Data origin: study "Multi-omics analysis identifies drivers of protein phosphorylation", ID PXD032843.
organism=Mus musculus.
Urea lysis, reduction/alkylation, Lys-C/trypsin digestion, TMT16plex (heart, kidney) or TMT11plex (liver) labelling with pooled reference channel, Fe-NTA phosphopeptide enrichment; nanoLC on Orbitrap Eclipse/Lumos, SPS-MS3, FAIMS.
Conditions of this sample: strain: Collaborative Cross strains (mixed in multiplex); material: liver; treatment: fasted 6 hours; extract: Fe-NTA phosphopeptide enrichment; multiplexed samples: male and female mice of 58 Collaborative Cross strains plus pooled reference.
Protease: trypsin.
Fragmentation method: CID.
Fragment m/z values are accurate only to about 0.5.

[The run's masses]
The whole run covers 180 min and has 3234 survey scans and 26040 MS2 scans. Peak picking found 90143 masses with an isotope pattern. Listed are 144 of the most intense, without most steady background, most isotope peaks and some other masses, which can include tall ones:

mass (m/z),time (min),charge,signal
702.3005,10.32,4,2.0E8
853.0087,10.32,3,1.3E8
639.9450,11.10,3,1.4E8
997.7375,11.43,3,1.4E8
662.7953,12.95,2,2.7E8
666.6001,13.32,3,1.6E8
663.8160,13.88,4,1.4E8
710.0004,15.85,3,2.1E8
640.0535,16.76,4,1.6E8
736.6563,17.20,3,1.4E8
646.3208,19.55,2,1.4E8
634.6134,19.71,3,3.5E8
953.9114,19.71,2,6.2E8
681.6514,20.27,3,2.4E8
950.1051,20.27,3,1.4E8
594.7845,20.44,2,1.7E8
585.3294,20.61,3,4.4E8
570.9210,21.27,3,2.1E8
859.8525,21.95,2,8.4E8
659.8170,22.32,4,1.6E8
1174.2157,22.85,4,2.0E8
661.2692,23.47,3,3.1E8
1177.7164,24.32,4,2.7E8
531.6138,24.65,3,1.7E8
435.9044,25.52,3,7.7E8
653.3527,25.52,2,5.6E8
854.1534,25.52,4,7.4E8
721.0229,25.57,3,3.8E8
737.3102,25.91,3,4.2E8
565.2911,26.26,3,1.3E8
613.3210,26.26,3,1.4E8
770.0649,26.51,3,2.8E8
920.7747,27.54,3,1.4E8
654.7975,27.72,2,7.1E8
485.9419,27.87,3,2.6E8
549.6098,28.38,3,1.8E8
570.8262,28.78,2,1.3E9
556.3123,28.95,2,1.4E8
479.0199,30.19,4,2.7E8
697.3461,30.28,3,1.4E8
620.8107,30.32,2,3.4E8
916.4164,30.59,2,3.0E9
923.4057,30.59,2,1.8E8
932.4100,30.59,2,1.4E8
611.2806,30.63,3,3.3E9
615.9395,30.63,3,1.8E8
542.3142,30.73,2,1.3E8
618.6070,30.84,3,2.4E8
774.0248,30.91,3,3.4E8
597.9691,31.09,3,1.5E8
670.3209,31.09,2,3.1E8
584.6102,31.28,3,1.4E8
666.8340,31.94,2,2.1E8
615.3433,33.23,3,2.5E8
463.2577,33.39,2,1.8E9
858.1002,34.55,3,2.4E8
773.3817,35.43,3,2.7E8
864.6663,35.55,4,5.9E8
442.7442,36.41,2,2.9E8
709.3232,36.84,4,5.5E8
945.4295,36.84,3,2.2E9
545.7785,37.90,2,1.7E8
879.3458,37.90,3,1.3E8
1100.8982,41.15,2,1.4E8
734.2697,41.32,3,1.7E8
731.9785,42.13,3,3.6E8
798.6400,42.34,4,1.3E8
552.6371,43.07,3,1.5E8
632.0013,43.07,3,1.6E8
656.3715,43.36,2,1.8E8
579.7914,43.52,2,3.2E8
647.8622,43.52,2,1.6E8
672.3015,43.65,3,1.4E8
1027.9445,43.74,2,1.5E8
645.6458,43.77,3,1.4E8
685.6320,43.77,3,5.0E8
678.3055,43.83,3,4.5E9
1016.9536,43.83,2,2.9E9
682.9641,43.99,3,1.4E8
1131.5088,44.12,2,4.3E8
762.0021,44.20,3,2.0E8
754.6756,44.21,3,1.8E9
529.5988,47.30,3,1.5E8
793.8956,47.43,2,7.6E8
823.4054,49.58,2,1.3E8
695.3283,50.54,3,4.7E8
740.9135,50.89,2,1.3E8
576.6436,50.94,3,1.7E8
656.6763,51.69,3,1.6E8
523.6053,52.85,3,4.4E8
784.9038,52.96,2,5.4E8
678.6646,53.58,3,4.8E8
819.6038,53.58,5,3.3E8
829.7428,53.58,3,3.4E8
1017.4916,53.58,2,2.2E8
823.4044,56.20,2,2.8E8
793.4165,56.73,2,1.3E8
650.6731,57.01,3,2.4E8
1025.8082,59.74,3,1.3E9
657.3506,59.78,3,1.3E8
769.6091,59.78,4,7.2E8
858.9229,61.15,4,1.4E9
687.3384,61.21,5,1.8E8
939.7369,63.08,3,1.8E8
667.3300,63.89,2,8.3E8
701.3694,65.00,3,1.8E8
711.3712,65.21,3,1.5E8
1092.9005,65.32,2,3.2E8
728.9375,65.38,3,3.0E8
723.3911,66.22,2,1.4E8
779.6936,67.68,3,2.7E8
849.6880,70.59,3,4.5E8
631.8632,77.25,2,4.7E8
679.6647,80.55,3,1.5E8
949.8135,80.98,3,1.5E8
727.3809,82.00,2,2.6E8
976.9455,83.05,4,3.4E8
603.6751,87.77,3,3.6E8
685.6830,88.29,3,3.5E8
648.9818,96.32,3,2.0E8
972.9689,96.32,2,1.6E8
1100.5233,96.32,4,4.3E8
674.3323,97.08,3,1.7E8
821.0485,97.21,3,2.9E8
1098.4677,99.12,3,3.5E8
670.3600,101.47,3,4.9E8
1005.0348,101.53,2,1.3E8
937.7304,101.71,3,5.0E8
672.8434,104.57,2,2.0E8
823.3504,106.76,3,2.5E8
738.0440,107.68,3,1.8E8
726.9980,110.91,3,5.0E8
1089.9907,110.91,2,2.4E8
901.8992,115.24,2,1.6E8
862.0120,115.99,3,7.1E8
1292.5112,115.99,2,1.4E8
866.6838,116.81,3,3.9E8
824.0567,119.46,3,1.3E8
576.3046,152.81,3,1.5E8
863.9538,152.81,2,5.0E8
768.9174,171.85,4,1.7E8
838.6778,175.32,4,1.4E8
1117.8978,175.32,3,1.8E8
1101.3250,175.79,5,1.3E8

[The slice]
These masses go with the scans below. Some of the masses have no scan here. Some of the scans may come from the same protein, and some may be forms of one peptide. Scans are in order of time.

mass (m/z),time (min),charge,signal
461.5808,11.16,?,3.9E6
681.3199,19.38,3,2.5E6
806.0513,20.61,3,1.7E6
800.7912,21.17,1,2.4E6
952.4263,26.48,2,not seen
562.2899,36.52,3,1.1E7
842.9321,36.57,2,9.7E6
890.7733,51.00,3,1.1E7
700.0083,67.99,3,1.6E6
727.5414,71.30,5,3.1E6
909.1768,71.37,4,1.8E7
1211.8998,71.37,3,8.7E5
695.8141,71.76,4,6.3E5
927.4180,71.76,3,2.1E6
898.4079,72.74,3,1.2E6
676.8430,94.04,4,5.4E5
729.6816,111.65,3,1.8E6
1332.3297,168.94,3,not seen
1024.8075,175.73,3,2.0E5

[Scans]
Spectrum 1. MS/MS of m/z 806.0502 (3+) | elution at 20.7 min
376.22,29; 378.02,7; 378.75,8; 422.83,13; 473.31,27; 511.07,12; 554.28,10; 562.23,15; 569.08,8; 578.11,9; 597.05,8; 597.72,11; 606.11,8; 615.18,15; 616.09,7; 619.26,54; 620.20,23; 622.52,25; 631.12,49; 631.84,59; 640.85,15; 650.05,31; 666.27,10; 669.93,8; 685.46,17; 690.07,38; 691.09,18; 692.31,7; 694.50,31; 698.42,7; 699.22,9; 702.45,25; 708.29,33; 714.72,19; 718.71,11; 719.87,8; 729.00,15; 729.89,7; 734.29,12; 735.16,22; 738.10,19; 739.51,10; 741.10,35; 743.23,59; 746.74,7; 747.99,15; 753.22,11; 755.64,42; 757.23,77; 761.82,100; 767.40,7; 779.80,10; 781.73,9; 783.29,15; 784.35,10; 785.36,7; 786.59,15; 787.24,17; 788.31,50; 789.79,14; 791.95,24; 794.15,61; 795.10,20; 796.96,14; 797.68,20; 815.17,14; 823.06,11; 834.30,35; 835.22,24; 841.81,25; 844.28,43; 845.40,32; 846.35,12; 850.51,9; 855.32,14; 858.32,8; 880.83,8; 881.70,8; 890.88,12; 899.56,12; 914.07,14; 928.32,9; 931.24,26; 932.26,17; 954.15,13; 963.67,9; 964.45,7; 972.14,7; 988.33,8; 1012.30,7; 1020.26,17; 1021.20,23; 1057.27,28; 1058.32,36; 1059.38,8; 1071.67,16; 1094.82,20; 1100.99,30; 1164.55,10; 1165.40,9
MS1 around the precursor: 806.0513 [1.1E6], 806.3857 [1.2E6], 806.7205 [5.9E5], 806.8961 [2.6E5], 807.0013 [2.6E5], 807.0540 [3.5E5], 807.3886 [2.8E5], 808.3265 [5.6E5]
Putative peptide: (+229.16)-AATAASAASGS(+79.97)PGSGEGSAGGEK(+229.16) (0.95)
From: Transcription intermediary factor 1-beta (Trim28, Q62318)
Identified fragments: y1 at 376.22, y3 at 562.23, b11-18^2+ at 569.08, b11^2+ or b12-98^2+ at 578.11, b13-98^2+ at 606.11, b5 at 615.18, b5 M+1 at 616.09, y4 at 619.26, y4 M+1 at 620.20, y12^2+ at 631.12, b14-98^2+ at 650.05, y5 at 690.07, y5 M+1 at 691.09, y13^2+ at 714.72, y14^2+ at 743.23, b16^2+ at 791.95, y7 at 834.30, y7 M+1 at 835.22, b8 at 844.28, b19-98^2+ at 850.51, b19^2+ at 899.56, b9 at 931.24, b9 M+1 at 932.26, b10 at 988.33, y9 at 1020.26, y22^2+ at 1058.32, y11 at 1164.55, y11 M+1 at 1165.40

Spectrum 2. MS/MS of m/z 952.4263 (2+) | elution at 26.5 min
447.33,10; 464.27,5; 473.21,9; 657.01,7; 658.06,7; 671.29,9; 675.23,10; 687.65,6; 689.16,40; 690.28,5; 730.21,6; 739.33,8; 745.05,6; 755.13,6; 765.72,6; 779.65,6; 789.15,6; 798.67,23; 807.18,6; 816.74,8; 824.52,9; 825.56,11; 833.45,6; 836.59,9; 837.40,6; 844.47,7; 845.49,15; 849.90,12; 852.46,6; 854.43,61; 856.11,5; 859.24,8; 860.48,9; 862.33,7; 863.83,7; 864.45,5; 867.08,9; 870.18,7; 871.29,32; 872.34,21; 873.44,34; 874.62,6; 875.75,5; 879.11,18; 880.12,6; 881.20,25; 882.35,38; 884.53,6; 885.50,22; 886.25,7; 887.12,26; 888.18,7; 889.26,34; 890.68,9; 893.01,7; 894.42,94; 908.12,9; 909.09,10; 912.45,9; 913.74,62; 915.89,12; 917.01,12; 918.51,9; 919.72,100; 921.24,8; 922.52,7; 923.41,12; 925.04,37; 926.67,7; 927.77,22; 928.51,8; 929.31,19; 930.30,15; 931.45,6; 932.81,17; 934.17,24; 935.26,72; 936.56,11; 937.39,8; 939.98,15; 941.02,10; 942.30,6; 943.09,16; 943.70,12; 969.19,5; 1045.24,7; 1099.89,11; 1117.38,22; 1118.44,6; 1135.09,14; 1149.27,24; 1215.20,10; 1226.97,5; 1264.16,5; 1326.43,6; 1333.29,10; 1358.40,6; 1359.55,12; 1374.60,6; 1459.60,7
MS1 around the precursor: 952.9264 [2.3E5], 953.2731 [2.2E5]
Putative peptide: (+229.16)-SRS(+79.97)DVDMDAAAEATR (0.98)
From: Rho guanine nucleotide exchange factor 11 (Arhgef11, Q68FM7)
Identified fragments: b2 at 473.21, b4-98 at 657.01, y7-18 at 671.29, y7 at 689.16, y7 M+1 at 690.28, b12-98^2+ at 730.21, b4 at 755.13, b13-98^2+ at 765.72, b5 at 854.43, b6-98 at 871.29, b6-98 M+1 at 872.34, y9 at 935.26, parent-18^2+ at 943.09, b6 at 969.19, b8-98 at 1117.38, b8-98 M+1 at 1118.44, y11 at 1149.27, b8 at 1215.20, y13-98 at 1333.29, b12-98 at 1459.60

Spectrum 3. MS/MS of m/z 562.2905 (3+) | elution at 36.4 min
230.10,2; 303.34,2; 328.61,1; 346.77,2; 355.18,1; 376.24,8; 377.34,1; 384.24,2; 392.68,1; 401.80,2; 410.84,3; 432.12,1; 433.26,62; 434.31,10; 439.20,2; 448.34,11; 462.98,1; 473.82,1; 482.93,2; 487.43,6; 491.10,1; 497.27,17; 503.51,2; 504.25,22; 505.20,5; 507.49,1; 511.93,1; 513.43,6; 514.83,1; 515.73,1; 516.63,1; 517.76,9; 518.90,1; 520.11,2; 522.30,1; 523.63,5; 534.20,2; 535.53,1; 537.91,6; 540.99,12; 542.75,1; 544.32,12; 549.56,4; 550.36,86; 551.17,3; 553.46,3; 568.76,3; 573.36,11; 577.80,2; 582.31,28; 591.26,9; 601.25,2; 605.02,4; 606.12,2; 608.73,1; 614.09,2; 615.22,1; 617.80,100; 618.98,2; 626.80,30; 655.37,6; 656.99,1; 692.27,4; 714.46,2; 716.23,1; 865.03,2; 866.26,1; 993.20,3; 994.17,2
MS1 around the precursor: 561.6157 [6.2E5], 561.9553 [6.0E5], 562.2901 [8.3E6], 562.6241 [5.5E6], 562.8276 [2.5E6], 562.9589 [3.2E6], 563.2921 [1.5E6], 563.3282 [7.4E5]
Putative peptide: (+229.16)-ELS(+79.97)PEQSTAGK(+229.16) (0.99)
From: Guanine nucleotide-binding protein-like 3 (Gnl3, Q8CI11)
Identified fragments: y1 at 376.24, y1 M+1 at 377.34, y6^2+ at 410.84, y2 or b5^2+ at 433.26, b6-98^2+ at 448.34, b6^2+ at 497.27, y3 at 504.25, y3 M+1 at 505.20, y8^2+ at 523.63, b7^2+ at 540.99, b8-18^2+ at 582.31, b8^2+ at 591.26, b9-18^2+ at 617.80, b9^2+ at 626.80, y5 at 692.27, b6 at 993.20, b6 M+1 at 994.17

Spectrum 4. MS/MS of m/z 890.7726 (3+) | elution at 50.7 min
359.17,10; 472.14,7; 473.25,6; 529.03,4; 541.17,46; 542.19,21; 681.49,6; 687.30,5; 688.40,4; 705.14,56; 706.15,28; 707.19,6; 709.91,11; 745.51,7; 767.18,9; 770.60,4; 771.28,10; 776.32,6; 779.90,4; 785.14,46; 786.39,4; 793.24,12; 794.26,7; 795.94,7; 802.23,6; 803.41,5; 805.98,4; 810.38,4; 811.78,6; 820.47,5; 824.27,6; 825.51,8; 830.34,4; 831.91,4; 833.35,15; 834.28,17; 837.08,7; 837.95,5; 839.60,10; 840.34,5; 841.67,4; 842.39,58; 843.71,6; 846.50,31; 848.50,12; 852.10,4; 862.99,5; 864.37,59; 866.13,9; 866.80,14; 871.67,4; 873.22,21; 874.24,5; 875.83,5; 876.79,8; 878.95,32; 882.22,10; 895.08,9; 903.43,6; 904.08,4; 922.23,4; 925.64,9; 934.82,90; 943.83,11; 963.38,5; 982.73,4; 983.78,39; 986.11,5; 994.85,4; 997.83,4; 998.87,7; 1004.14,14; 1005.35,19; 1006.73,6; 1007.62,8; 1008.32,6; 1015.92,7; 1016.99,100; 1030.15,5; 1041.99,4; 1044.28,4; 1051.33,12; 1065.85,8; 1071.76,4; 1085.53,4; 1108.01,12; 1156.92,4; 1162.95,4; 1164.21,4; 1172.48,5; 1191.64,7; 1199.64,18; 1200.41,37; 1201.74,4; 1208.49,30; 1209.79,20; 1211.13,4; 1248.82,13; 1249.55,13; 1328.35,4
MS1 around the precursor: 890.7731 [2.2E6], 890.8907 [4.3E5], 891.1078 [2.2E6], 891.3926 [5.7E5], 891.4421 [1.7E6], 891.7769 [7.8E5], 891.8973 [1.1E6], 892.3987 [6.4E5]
Putative peptide: (+229.16)-ELS(+79.97)PEQSTAGK(+229.16)PSDGSSALDR (0.90); else (+229.16)-ELSPEQS(+79.97)TAGK(+229.16)PSDGSSALDR (0.05)
Same sequence; the site is what is uncertain.
From: Guanine nucleotide-binding protein-like 3 (Gnl3, Q8CI11)
Identified fragments (best match): b1 at 359.17, b3-98 or b7^2+ at 541.17, y11^2+ at 681.49, y7-18 at 687.30, y7 at 705.14, y7 M+1 at 706.15, y12^2+ at 709.91, y13^2+ at 745.51, b11-98^2+ at 785.14, y14^2+ at 795.94, y8 at 820.47, b11^2+ at 834.28, y15^2+ at 839.60, y16^2+ at 903.43, b14-98^2+ at 934.82, b14^2+ at 983.78, b16-98^2+ at 1006.73, y18-18^2+ at 1007.62, y18^2+ at 1016.99, y19-98^2+ at 1051.33, b18-98^2+ at 1085.53, b20-98^2+ at 1199.64, b20^2+ at 1248.82

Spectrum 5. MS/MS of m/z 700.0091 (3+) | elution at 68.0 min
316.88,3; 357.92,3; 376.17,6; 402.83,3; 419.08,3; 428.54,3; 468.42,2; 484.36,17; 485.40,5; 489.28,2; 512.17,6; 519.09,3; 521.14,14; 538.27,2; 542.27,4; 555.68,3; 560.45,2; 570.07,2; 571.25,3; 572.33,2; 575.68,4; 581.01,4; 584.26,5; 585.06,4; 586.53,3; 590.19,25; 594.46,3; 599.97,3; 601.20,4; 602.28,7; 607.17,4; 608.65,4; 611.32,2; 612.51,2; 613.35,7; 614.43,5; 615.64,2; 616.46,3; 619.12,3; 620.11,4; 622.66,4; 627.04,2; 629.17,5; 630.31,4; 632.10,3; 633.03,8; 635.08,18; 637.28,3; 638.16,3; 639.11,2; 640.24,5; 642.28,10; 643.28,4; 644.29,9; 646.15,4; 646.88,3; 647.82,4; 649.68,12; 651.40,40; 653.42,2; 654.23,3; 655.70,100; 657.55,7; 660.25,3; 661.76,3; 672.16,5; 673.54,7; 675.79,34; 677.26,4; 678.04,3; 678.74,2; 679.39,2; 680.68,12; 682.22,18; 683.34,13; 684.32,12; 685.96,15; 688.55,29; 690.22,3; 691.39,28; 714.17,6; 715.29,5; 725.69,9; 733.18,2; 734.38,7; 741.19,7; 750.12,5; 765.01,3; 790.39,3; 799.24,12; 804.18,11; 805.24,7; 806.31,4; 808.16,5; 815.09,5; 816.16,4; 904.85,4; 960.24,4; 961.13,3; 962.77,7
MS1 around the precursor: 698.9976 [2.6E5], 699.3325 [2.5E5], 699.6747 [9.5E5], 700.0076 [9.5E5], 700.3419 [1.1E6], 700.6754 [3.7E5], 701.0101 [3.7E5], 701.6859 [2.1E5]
Putative peptide: (+229.16)-AM(+15.99)ALGDSS(+79.97)PQTTEPVLR (0.50); else (+229.16)-AM(+15.99)ALGDSSPQT(+79.97)TEPVLR (0.20); else (+229.16)-AM(+15.99)ALGDS(+79.97)SPQTTEPVLR (0.10); else (+229.16)-AM(+15.99)ALGDSSPQTT(+79.97)EPVLR (0.10)
Same sequence; the site is what is uncertain.
From: Z-DNA-binding protein 1 (Zbp1, Q9QY24)
Identified fragments (best match): y4 at 484.36, y4 M+1 at 485.40, y9^2+ or b8-18^2+ at 521.14, y5 at 613.35, b10^2+ at 642.28, b11-98^2+ at 644.29, b6 at 804.18, b6 M+1 at 805.24

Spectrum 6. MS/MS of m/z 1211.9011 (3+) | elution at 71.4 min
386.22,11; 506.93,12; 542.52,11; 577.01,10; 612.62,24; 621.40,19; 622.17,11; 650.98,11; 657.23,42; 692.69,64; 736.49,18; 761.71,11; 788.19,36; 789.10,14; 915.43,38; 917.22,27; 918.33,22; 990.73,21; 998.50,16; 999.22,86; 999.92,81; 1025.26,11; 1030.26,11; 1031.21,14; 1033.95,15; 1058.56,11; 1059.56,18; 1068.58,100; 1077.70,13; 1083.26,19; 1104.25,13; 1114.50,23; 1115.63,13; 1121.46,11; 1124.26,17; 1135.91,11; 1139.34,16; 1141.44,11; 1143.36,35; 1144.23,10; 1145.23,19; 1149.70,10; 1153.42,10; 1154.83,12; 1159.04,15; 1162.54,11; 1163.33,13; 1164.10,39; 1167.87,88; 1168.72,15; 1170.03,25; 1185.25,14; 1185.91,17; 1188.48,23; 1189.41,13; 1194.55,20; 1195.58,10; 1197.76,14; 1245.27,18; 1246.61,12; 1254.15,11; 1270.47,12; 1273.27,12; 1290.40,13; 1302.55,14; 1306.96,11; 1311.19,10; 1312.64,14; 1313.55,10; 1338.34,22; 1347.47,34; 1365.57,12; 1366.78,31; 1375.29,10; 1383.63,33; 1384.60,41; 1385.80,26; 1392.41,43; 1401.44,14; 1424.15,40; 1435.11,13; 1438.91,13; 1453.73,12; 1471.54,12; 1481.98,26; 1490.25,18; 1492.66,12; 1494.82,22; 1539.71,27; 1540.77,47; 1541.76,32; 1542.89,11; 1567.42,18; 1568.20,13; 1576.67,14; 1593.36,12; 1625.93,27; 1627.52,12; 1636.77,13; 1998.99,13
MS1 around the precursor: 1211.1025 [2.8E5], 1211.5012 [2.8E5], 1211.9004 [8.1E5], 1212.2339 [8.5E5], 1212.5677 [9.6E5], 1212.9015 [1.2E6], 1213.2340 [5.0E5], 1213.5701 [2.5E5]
Putative peptide: (+229.16)-RPAASSAAAASAAASS(+79.97)PAGGGGEAQELLEHC(+57.02)GVC(+57.02)R (0.90); else (+229.16)-RPAASSAAAASAAAS(+79.97)SPAGGGGEAQELLEHC(+57.02)GVC(+57.02)R (0.05)
Same sequence; the site is what is uncertain.
From: Transcription intermediary factor 1-beta (Trim28, Q62318)
Identified fragments (best match): b1 at 386.22, b9^2+ at 506.93, b10^2+ at 542.52, b12^2+ at 621.40, y5 at 650.98, b13^2+ at 657.23, b14^2+ at 692.69, y6 at 788.19, y6 M+1 at 789.10, y7 at 917.22, y19^2+ at 999.22, y8 at 1030.26, b24-98^2+ at 1068.58, y9 at 1143.36, y9 M+1 at 1144.23, b27^2+ or y26-18^2+ at 1302.55, b13 at 1312.64, b13 M+1 at 1313.55, y27^2+ at 1347.47, b14-18 at 1365.57, b14 at 1383.63, b29^2+ at 1424.15, y12 at 1471.54, b16-98 at 1539.71, y32^2+ at 1540.77, b17-98 at 1636.77

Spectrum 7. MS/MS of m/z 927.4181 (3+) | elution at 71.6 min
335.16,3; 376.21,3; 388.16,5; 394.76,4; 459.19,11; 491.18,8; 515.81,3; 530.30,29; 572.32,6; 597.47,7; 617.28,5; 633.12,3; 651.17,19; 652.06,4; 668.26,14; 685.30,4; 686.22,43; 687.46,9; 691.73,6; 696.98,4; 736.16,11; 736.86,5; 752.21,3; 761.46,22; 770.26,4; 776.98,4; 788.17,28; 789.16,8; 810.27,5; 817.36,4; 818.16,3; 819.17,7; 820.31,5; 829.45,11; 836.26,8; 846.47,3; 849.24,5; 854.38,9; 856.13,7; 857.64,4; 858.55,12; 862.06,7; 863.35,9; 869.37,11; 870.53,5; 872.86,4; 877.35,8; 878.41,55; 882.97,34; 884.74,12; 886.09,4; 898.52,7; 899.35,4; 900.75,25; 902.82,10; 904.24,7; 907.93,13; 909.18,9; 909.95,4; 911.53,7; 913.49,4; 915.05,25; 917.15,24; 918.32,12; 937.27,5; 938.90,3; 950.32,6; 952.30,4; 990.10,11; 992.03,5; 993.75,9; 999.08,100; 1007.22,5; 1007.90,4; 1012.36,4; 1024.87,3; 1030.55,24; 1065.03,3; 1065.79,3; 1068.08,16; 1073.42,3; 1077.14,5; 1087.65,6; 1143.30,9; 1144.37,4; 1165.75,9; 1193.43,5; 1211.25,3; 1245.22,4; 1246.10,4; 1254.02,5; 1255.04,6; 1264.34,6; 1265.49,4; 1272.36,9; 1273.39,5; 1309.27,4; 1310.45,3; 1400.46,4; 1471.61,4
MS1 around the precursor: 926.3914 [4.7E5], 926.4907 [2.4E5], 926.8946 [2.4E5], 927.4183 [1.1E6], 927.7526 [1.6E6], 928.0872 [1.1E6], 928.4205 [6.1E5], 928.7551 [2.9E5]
Against scan 6, the neutral mass is about 853.45 Da lighter. The peaks in common include that scan's y5, y6, y7, y8, y9, y12 and y19^2+. Moved by the same mass: that scan's b13 to 459.19 (b3 here), b14 to 530.30 (b4 here).
Putative peptide: (+229.16)-SAAASS(+79.97)PAGGGGEAQELLEHC(+57.02)GVC(+57.02)R (0.90); else (+229.16)-SAAAS(+79.97)SPAGGGGEAQELLEHC(+57.02)GVC(+57.02)R (0.05)
Same sequence; the site is what is uncertain.
From: Transcription intermediary factor 1-beta (Trim28, Q62318)
Identified fragments (best match): y2 at 335.16, b2 at 388.16, b3 at 459.19, y4 at 491.18, b4 at 530.30, b5 at 617.28, y5 at 651.17, y5 M+1 at 652.06, b6-98 at 686.22, y12^2+ at 736.16, y6 at 788.17, y6 M+1 at 789.16, y14^2+ at 829.45, b8-98 at 854.38, b7-18 at 863.35, y16-18^2+ at 877.35, b9-98 at 911.53, y17^2+ at 915.05, y7 at 917.15, y7 M+1 at 918.32, y18^2+ at 950.32, b8 at 952.30, y19-18^2+ at 990.10, y19^2+ at 999.08, y8-18 at 1012.36, y8 at 1030.55, y9 at 1143.30, y9 M+1 at 1144.37, y10 at 1272.36, y10 M+1 at 1273.39, y11 at 1400.46, y12 at 1471.61

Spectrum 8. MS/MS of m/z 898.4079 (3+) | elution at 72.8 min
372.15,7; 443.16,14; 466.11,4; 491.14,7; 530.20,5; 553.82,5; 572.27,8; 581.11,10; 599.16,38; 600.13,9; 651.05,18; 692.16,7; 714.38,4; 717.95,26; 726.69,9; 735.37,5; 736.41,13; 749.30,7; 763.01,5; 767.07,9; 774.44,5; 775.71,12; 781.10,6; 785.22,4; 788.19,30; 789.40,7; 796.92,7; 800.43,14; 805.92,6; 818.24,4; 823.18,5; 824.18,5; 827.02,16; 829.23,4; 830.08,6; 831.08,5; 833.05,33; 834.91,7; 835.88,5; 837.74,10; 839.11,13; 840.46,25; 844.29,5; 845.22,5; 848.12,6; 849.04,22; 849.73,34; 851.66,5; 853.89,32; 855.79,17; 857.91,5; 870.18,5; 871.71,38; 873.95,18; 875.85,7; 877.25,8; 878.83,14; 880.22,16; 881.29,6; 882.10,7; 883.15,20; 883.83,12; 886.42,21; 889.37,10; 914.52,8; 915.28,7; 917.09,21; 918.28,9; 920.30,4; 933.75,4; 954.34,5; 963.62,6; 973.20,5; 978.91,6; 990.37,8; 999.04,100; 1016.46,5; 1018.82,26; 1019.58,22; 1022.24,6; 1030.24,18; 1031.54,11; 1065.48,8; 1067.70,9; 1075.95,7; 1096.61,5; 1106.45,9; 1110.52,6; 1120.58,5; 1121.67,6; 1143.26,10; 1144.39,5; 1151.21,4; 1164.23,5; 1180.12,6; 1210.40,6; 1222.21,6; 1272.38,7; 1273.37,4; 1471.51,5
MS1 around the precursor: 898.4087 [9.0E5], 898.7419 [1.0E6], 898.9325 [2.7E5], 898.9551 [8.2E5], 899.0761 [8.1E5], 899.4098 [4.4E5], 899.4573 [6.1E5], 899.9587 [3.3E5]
Compared with scan 7, the neutral mass is about 87.03 Da lighter. Shared peaks include scan 7's y7, y8, y9, y10, y12, y12^2+, y14^2+ and y19^2+. Moved by the same mass: scan 7's b3 to 372.15 (b2 here), b4 to 443.16 (b3 here), b5 to 530.20 (b4 here).
Putative peptide: (+229.16)-AAASS(+79.97)PAGGGGEAQELLEHC(+57.02)GVC(+57.02)R (0.95)
From: Transcription intermediary factor 1-beta (Trim28, Q62318)
Identified fragments: b2 at 372.15, b3 at 443.16, y4 at 491.14, b4 at 530.20, y9^2+ or y15^3+ at 572.27, b5-98 at 599.16, b5-98 M+1 at 600.13, y5 at 651.05, b15-98^2+ at 726.69, y12^2+ at 736.41, b15^2+ at 775.71, y6 at 788.19, b8-98 at 824.18, y14^2+ at 829.23, y16-18^2+ at 877.25, y16^2+ at 886.42, y7 at 917.09, y7 M+1 at 918.28, y19^2+ at 999.04, y8 at 1030.24, y9 at 1143.26, y9 M+1 at 1144.39, y10 at 1272.38, y10 M+1 at 1273.37, y12 at 1471.51

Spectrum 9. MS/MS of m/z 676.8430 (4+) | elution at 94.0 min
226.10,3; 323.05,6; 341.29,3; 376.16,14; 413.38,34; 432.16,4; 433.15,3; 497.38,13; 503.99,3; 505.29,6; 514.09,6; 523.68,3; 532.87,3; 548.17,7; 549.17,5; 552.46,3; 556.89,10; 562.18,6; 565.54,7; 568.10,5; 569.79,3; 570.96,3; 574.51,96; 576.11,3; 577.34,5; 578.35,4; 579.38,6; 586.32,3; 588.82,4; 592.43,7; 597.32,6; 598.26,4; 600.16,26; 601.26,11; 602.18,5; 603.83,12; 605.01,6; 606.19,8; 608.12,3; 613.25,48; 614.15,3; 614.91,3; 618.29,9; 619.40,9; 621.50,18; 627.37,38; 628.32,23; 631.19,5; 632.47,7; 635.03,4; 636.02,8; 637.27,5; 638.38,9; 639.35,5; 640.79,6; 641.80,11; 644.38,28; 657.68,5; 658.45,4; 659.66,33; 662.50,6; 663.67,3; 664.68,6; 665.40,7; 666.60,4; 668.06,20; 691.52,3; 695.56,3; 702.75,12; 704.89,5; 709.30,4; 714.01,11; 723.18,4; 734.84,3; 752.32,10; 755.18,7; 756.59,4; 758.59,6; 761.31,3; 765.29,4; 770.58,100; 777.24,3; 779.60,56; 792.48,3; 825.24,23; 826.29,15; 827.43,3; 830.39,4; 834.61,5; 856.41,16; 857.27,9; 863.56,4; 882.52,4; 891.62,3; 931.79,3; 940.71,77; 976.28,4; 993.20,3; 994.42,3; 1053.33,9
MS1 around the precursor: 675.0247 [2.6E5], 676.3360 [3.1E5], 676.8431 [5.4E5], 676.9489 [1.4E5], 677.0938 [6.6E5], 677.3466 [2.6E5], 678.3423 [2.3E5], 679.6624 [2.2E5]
Putative peptide: (+229.16)-LSRPSY(+79.97)GSISSLPGPAPQPAPC(+57.02)R (0.45); else (+229.16)-LSRPSYGSISS(+79.97)LPGPAPQPAPC(+57.02)R (0.35); else (+229.16)-LSRPSYGS(+79.97)ISSLPGPAPQPAPC(+57.02)R (0.10); else (+229.16)-LSRPSYGSIS(+79.97)SLPGPAPQPAPC(+57.02)R (0.05)
Same sequence; the site is what is uncertain.
From: Natural resistance-associated macrophage protein 1 (Slc11a1, P41251)
Identified fragments (best match): y7^2+ at 413.38, y3 at 432.16, y9^2+ at 497.38, y11^2+ at 574.51, b3 at 586.32, y5 at 600.16, y5 M+1 at 601.26, b9^2+ at 636.02, b11-18^2+ at 714.01, b5-18 at 752.32, b5 or b12-18^2+ at 770.58, b12^2+ at 779.60, y7 at 825.24, y7 M+1 at 826.29, b14^2+ at 856.41, b16^2+ at 940.71, b18^2+ or b7-17 at 1053.33

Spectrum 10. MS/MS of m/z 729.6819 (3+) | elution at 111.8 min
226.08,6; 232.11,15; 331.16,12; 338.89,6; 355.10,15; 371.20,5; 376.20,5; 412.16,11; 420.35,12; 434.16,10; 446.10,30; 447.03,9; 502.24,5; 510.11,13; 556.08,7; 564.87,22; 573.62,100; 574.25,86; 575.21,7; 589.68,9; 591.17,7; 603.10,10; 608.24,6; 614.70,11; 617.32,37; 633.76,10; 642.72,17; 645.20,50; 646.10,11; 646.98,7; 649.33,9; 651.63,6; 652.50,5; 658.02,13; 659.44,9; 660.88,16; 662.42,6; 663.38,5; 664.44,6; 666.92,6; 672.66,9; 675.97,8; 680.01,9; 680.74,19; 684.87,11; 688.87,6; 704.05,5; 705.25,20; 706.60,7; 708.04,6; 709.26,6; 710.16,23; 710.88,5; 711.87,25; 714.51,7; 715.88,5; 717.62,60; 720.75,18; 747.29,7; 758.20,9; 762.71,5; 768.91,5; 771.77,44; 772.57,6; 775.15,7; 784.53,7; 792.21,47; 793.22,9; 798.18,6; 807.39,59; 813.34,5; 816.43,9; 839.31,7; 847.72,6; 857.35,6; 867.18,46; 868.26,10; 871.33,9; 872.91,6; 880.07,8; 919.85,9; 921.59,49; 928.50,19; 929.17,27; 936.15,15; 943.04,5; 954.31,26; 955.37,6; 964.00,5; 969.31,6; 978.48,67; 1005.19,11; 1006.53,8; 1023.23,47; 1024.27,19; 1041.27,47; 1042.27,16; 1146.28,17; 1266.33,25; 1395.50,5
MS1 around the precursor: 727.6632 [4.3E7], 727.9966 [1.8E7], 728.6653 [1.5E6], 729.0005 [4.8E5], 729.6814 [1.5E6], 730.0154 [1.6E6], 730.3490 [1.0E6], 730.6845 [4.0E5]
Putative peptide: (+229.16)-LS(+79.97)PPYSSPQEFAQDVGR (0.95); else (+229.16)-LSPPY(+79.97)SSPQEFAQDVGR (0.05)
Same sequence; the site is what is uncertain.
From: Transcription intermediary factor 1-beta (Trim28, Q62318)
Identified fragments (best match): y2 at 232.11, y3 at 331.16, b2-98 at 412.16, y4 at 446.10, y4 M+1 at 447.03, b2 at 510.11, y5-18 at 556.08, y10-18^2+ at 564.87, y10^2+ at 573.62, y5 at 574.25, y5 M+1 at 575.21, y11^2+ at 617.32, b9^2+ at 633.76, y6 at 645.20, y6 M+1 at 646.10, b10-98^2+ at 649.33, y12^2+ at 660.88, b4 at 704.05, b12-98^2+ at 758.20, b11^2+ at 771.77, y7-17 at 775.15, y7 at 792.21, y7 M+1 at 793.22, b12^2+ at 807.39, b5 at 867.18, b5 M+1 at 868.26, b13^2+ at 871.33, b14-98^2+ at 880.07, b14-18^2+ at 919.85, y8 at 921.59, b14^2+ or b15-98^2+ at 929.17, b6 at 954.31, b6 M+1 at 955.37, b15^2+ at 978.48, b7 at 1041.27, b7 M+1 at 1042.27, y10 at 1146.28, b9 at 1266.33, b10 at 1395.50

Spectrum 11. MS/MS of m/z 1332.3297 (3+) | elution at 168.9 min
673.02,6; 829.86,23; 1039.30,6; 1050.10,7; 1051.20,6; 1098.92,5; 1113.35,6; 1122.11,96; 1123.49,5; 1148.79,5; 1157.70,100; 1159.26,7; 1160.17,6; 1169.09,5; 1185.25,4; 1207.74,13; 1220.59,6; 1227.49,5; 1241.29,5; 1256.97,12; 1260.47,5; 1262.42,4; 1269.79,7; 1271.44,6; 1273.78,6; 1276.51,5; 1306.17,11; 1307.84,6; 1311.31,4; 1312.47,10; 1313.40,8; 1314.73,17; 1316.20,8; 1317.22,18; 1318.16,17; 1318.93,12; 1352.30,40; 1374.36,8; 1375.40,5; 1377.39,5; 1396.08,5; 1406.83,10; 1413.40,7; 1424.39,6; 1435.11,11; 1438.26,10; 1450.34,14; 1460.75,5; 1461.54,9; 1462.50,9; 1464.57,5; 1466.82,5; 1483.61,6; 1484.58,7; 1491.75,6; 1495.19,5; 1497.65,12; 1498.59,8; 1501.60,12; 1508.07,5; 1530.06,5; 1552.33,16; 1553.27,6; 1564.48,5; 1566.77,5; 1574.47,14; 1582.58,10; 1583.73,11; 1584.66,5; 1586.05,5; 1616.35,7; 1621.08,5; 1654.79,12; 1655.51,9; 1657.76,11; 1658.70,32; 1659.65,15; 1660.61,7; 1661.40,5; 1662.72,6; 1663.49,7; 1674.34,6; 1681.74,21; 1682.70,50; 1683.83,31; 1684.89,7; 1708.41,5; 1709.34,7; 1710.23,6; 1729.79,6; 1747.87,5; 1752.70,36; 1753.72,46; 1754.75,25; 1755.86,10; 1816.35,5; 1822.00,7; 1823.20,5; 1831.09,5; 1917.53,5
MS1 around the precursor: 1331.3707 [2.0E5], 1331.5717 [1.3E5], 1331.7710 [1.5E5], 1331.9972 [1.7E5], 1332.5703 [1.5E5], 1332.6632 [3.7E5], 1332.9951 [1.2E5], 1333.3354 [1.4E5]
Putative peptide: (+229.16)-LAS(+79.97)PSGSTSSGLEVVAPEVTSAPVSGPGILDDSATIC(+57.02)R isolated at M+1 (0.45); else (+229.16)-LASPSGS(+79.97)TSSGLEVVAPEVTSAPVSGPGILDDSATIC(+57.02)R isolated at M+1 (0.10); else (+229.16)-LASPS(+79.97)GSTSSGLEVVAPEVTSAPVSGPGILDDSATIC(+57.02)R isolated at M+1 (0.10); else (+229.16)-LASPSGSTS(+79.97)SGLEVVAPEVTSAPVSGPGILDDSATIC(+57.02)R isolated at M+1 (0.05)
Same sequence; the site is what is uncertain.
From: Transcription intermediary factor 1-beta (Trim28, Q62318), if the peptide is right
Identified fragments (best match): y11 at 1220.59, b11 at 1241.29, y13 at 1374.36, y13 M+1 at 1375.40, y14 at 1461.54, y14 M+1 at 1462.50, b13 at 1483.61, b14-98 at 1484.58, b14 at 1582.58, b15-98 at 1583.73, b15-98 M+1 at 1584.66, b16-98 at 1654.79, y16 at 1657.76, y34^2+ at 1658.70, b34-98^2+ at 1674.34, b15 at 1681.74, b16 at 1752.70, b16 M+1 at 1753.72

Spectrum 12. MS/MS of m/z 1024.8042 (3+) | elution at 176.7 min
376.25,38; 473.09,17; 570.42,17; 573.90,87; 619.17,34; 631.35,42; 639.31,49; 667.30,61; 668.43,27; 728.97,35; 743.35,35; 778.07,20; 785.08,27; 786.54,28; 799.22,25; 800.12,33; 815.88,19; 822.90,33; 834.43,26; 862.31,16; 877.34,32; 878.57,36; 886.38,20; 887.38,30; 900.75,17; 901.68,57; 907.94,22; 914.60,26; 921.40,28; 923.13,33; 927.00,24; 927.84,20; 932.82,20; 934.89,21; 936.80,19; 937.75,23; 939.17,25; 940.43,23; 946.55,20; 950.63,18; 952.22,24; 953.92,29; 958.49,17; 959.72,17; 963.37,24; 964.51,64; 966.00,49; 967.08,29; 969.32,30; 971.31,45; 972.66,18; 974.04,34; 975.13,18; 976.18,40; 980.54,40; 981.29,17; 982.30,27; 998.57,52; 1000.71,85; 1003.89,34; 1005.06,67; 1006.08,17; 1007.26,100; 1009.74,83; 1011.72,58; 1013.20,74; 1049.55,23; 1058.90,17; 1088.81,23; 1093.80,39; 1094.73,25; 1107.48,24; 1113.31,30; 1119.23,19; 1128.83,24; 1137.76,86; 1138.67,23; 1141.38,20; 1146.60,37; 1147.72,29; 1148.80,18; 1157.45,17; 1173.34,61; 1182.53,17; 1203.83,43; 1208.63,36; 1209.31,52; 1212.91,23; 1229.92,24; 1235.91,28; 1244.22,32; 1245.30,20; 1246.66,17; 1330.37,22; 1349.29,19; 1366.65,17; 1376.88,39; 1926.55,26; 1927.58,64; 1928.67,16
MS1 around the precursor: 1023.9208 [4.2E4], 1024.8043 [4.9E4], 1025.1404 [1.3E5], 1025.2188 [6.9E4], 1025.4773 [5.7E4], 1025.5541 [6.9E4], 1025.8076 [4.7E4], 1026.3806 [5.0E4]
Compared with scan 1, this peptide measures about 656.26 Da heavier. Recurring here: that scan's y1, y4, y7, y12^2+ and y14^2+.
Putative peptide: (+42.01)-AASAAATAAASAATAASAASGS(+79.97)PGSGEGSAGGEK(+229.16) (0.90); else (+42.01)-AASAAATAAASAATAASAAS(+79.97)GSPGSGEGSAGGEK(+229.16) (0.05)
Same sequence; the site is what is uncertain.
From: Transcription intermediary factor 1-beta (Trim28, Q62318)
Identified fragments (best match): y1 at 376.25, y4 at 619.17, y12^2+ at 631.35, b8-18 at 639.31, y14^2+ at 743.35, b10 at 799.22, b21^2+ at 822.90, y7 at 834.43, b11 at 886.38, y18^2+ at 901.68, y19^2+ at 936.80, y8 at 963.37, y20^2+ at 972.66, y22-98^2+ at 1009.74, y22-18^2+ at 1049.55, y22^2+ at 1058.90, y24-98^2+ at 1088.81, y23^2+ at 1093.80, y10 at 1107.48, y24^2+ at 1137.76, y25^2+ at 1173.34, b15-18 at 1182.53, y26^2+ at 1208.63, y27^2+ at 1244.22, y29^2+ at 1330.37, b33^2+ at 1349.29

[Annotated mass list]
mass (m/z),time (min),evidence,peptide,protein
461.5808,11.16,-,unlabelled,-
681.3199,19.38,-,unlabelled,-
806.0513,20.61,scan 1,(+229.16)-AATAASAASGS(+79.97)PGSGEGSAGGEK(+229.16),Trim28
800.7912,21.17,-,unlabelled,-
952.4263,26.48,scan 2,(+229.16)-SRS(+79.97)DVDMDAAAEATR,Arhgef11
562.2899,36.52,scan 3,(+229.16)-ELS(+79.97)PEQSTAGK(+229.16),Gnl3
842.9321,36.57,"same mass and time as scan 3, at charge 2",(+229.16)-ELS(+79.97)PEQSTAGK(+229.16),Gnl3
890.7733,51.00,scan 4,(+229.16)-ELS(+79.97)PEQSTAGK(+229.16)PSDGSSALDR (site uncertain),Gnl3
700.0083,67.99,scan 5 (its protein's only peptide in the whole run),(+229.16)-AM(+15.99)ALGDSS(+79.97)PQTTEPVLR (site uncertain),Zbp1 (rests on one peptide)
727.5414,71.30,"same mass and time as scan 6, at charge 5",(+229.16)-RPAASSAAAASAAASS(+79.97)PAGGGGEAQELLEHC(+57.02)GVC(+57.02)R (site uncertain),Trim28
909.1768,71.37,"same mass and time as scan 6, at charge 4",(+229.16)-RPAASSAAAASAAASS(+79.97)PAGGGGEAQELLEHC(+57.02)GVC(+57.02)R (site uncertain),Trim28
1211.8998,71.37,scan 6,(+229.16)-RPAASSAAAASAAASS(+79.97)PAGGGGEAQELLEHC(+57.02)GVC(+57.02)R (site uncertain),Trim28
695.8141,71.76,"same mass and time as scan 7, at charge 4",(+229.16)-SAAASS(+79.97)PAGGGGEAQELLEHC(+57.02)GVC(+57.02)R (site uncertain),Trim28
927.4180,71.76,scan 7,(+229.16)-SAAASS(+79.97)PAGGGGEAQELLEHC(+57.02)GVC(+57.02)R (site uncertain),Trim28
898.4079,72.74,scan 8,(+229.16)-AAASS(+79.97)PAGGGGEAQELLEHC(+57.02)GVC(+57.02)R,Trim28
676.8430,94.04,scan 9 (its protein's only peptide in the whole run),(+229.16)-LSRPSY(+79.97)GSISSLPGPAPQPAPC(+57.02)R (site uncertain),Slc11a1 (rests on one peptide)
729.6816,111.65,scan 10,(+229.16)-LS(+79.97)PPYSSPQEFAQDVGR (site uncertain),Trim28
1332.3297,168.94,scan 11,(+229.16)-LAS(+79.97)PSGSTSSGLEVVAPEVTSAPVSGPGILDDSATIC(+57.02)R isolated at M+1 (only a guess),"Trim28, if the peptide is right"
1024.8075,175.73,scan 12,(+42.01)-AASAAATAAASAATAASAASGS(+79.97)PGSGEGSAGGEK(+229.16) (site uncertain),Trim28

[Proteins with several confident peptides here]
- Scans 1, 6, 7, 8, 10 and 12: 6 peptides of Transcription intermediary factor 1-beta (Trim28, Q62318). These scans cover residues 2-70 and 751-767 of its 834 residues. Scan 11 may belong here too.
- Scans 3 and 4: 2 peptides of Guanine nucleotide-binding protein-like 3 (Gnl3, Q8CI11). These scans cover residues 503-523 of its 538 residues.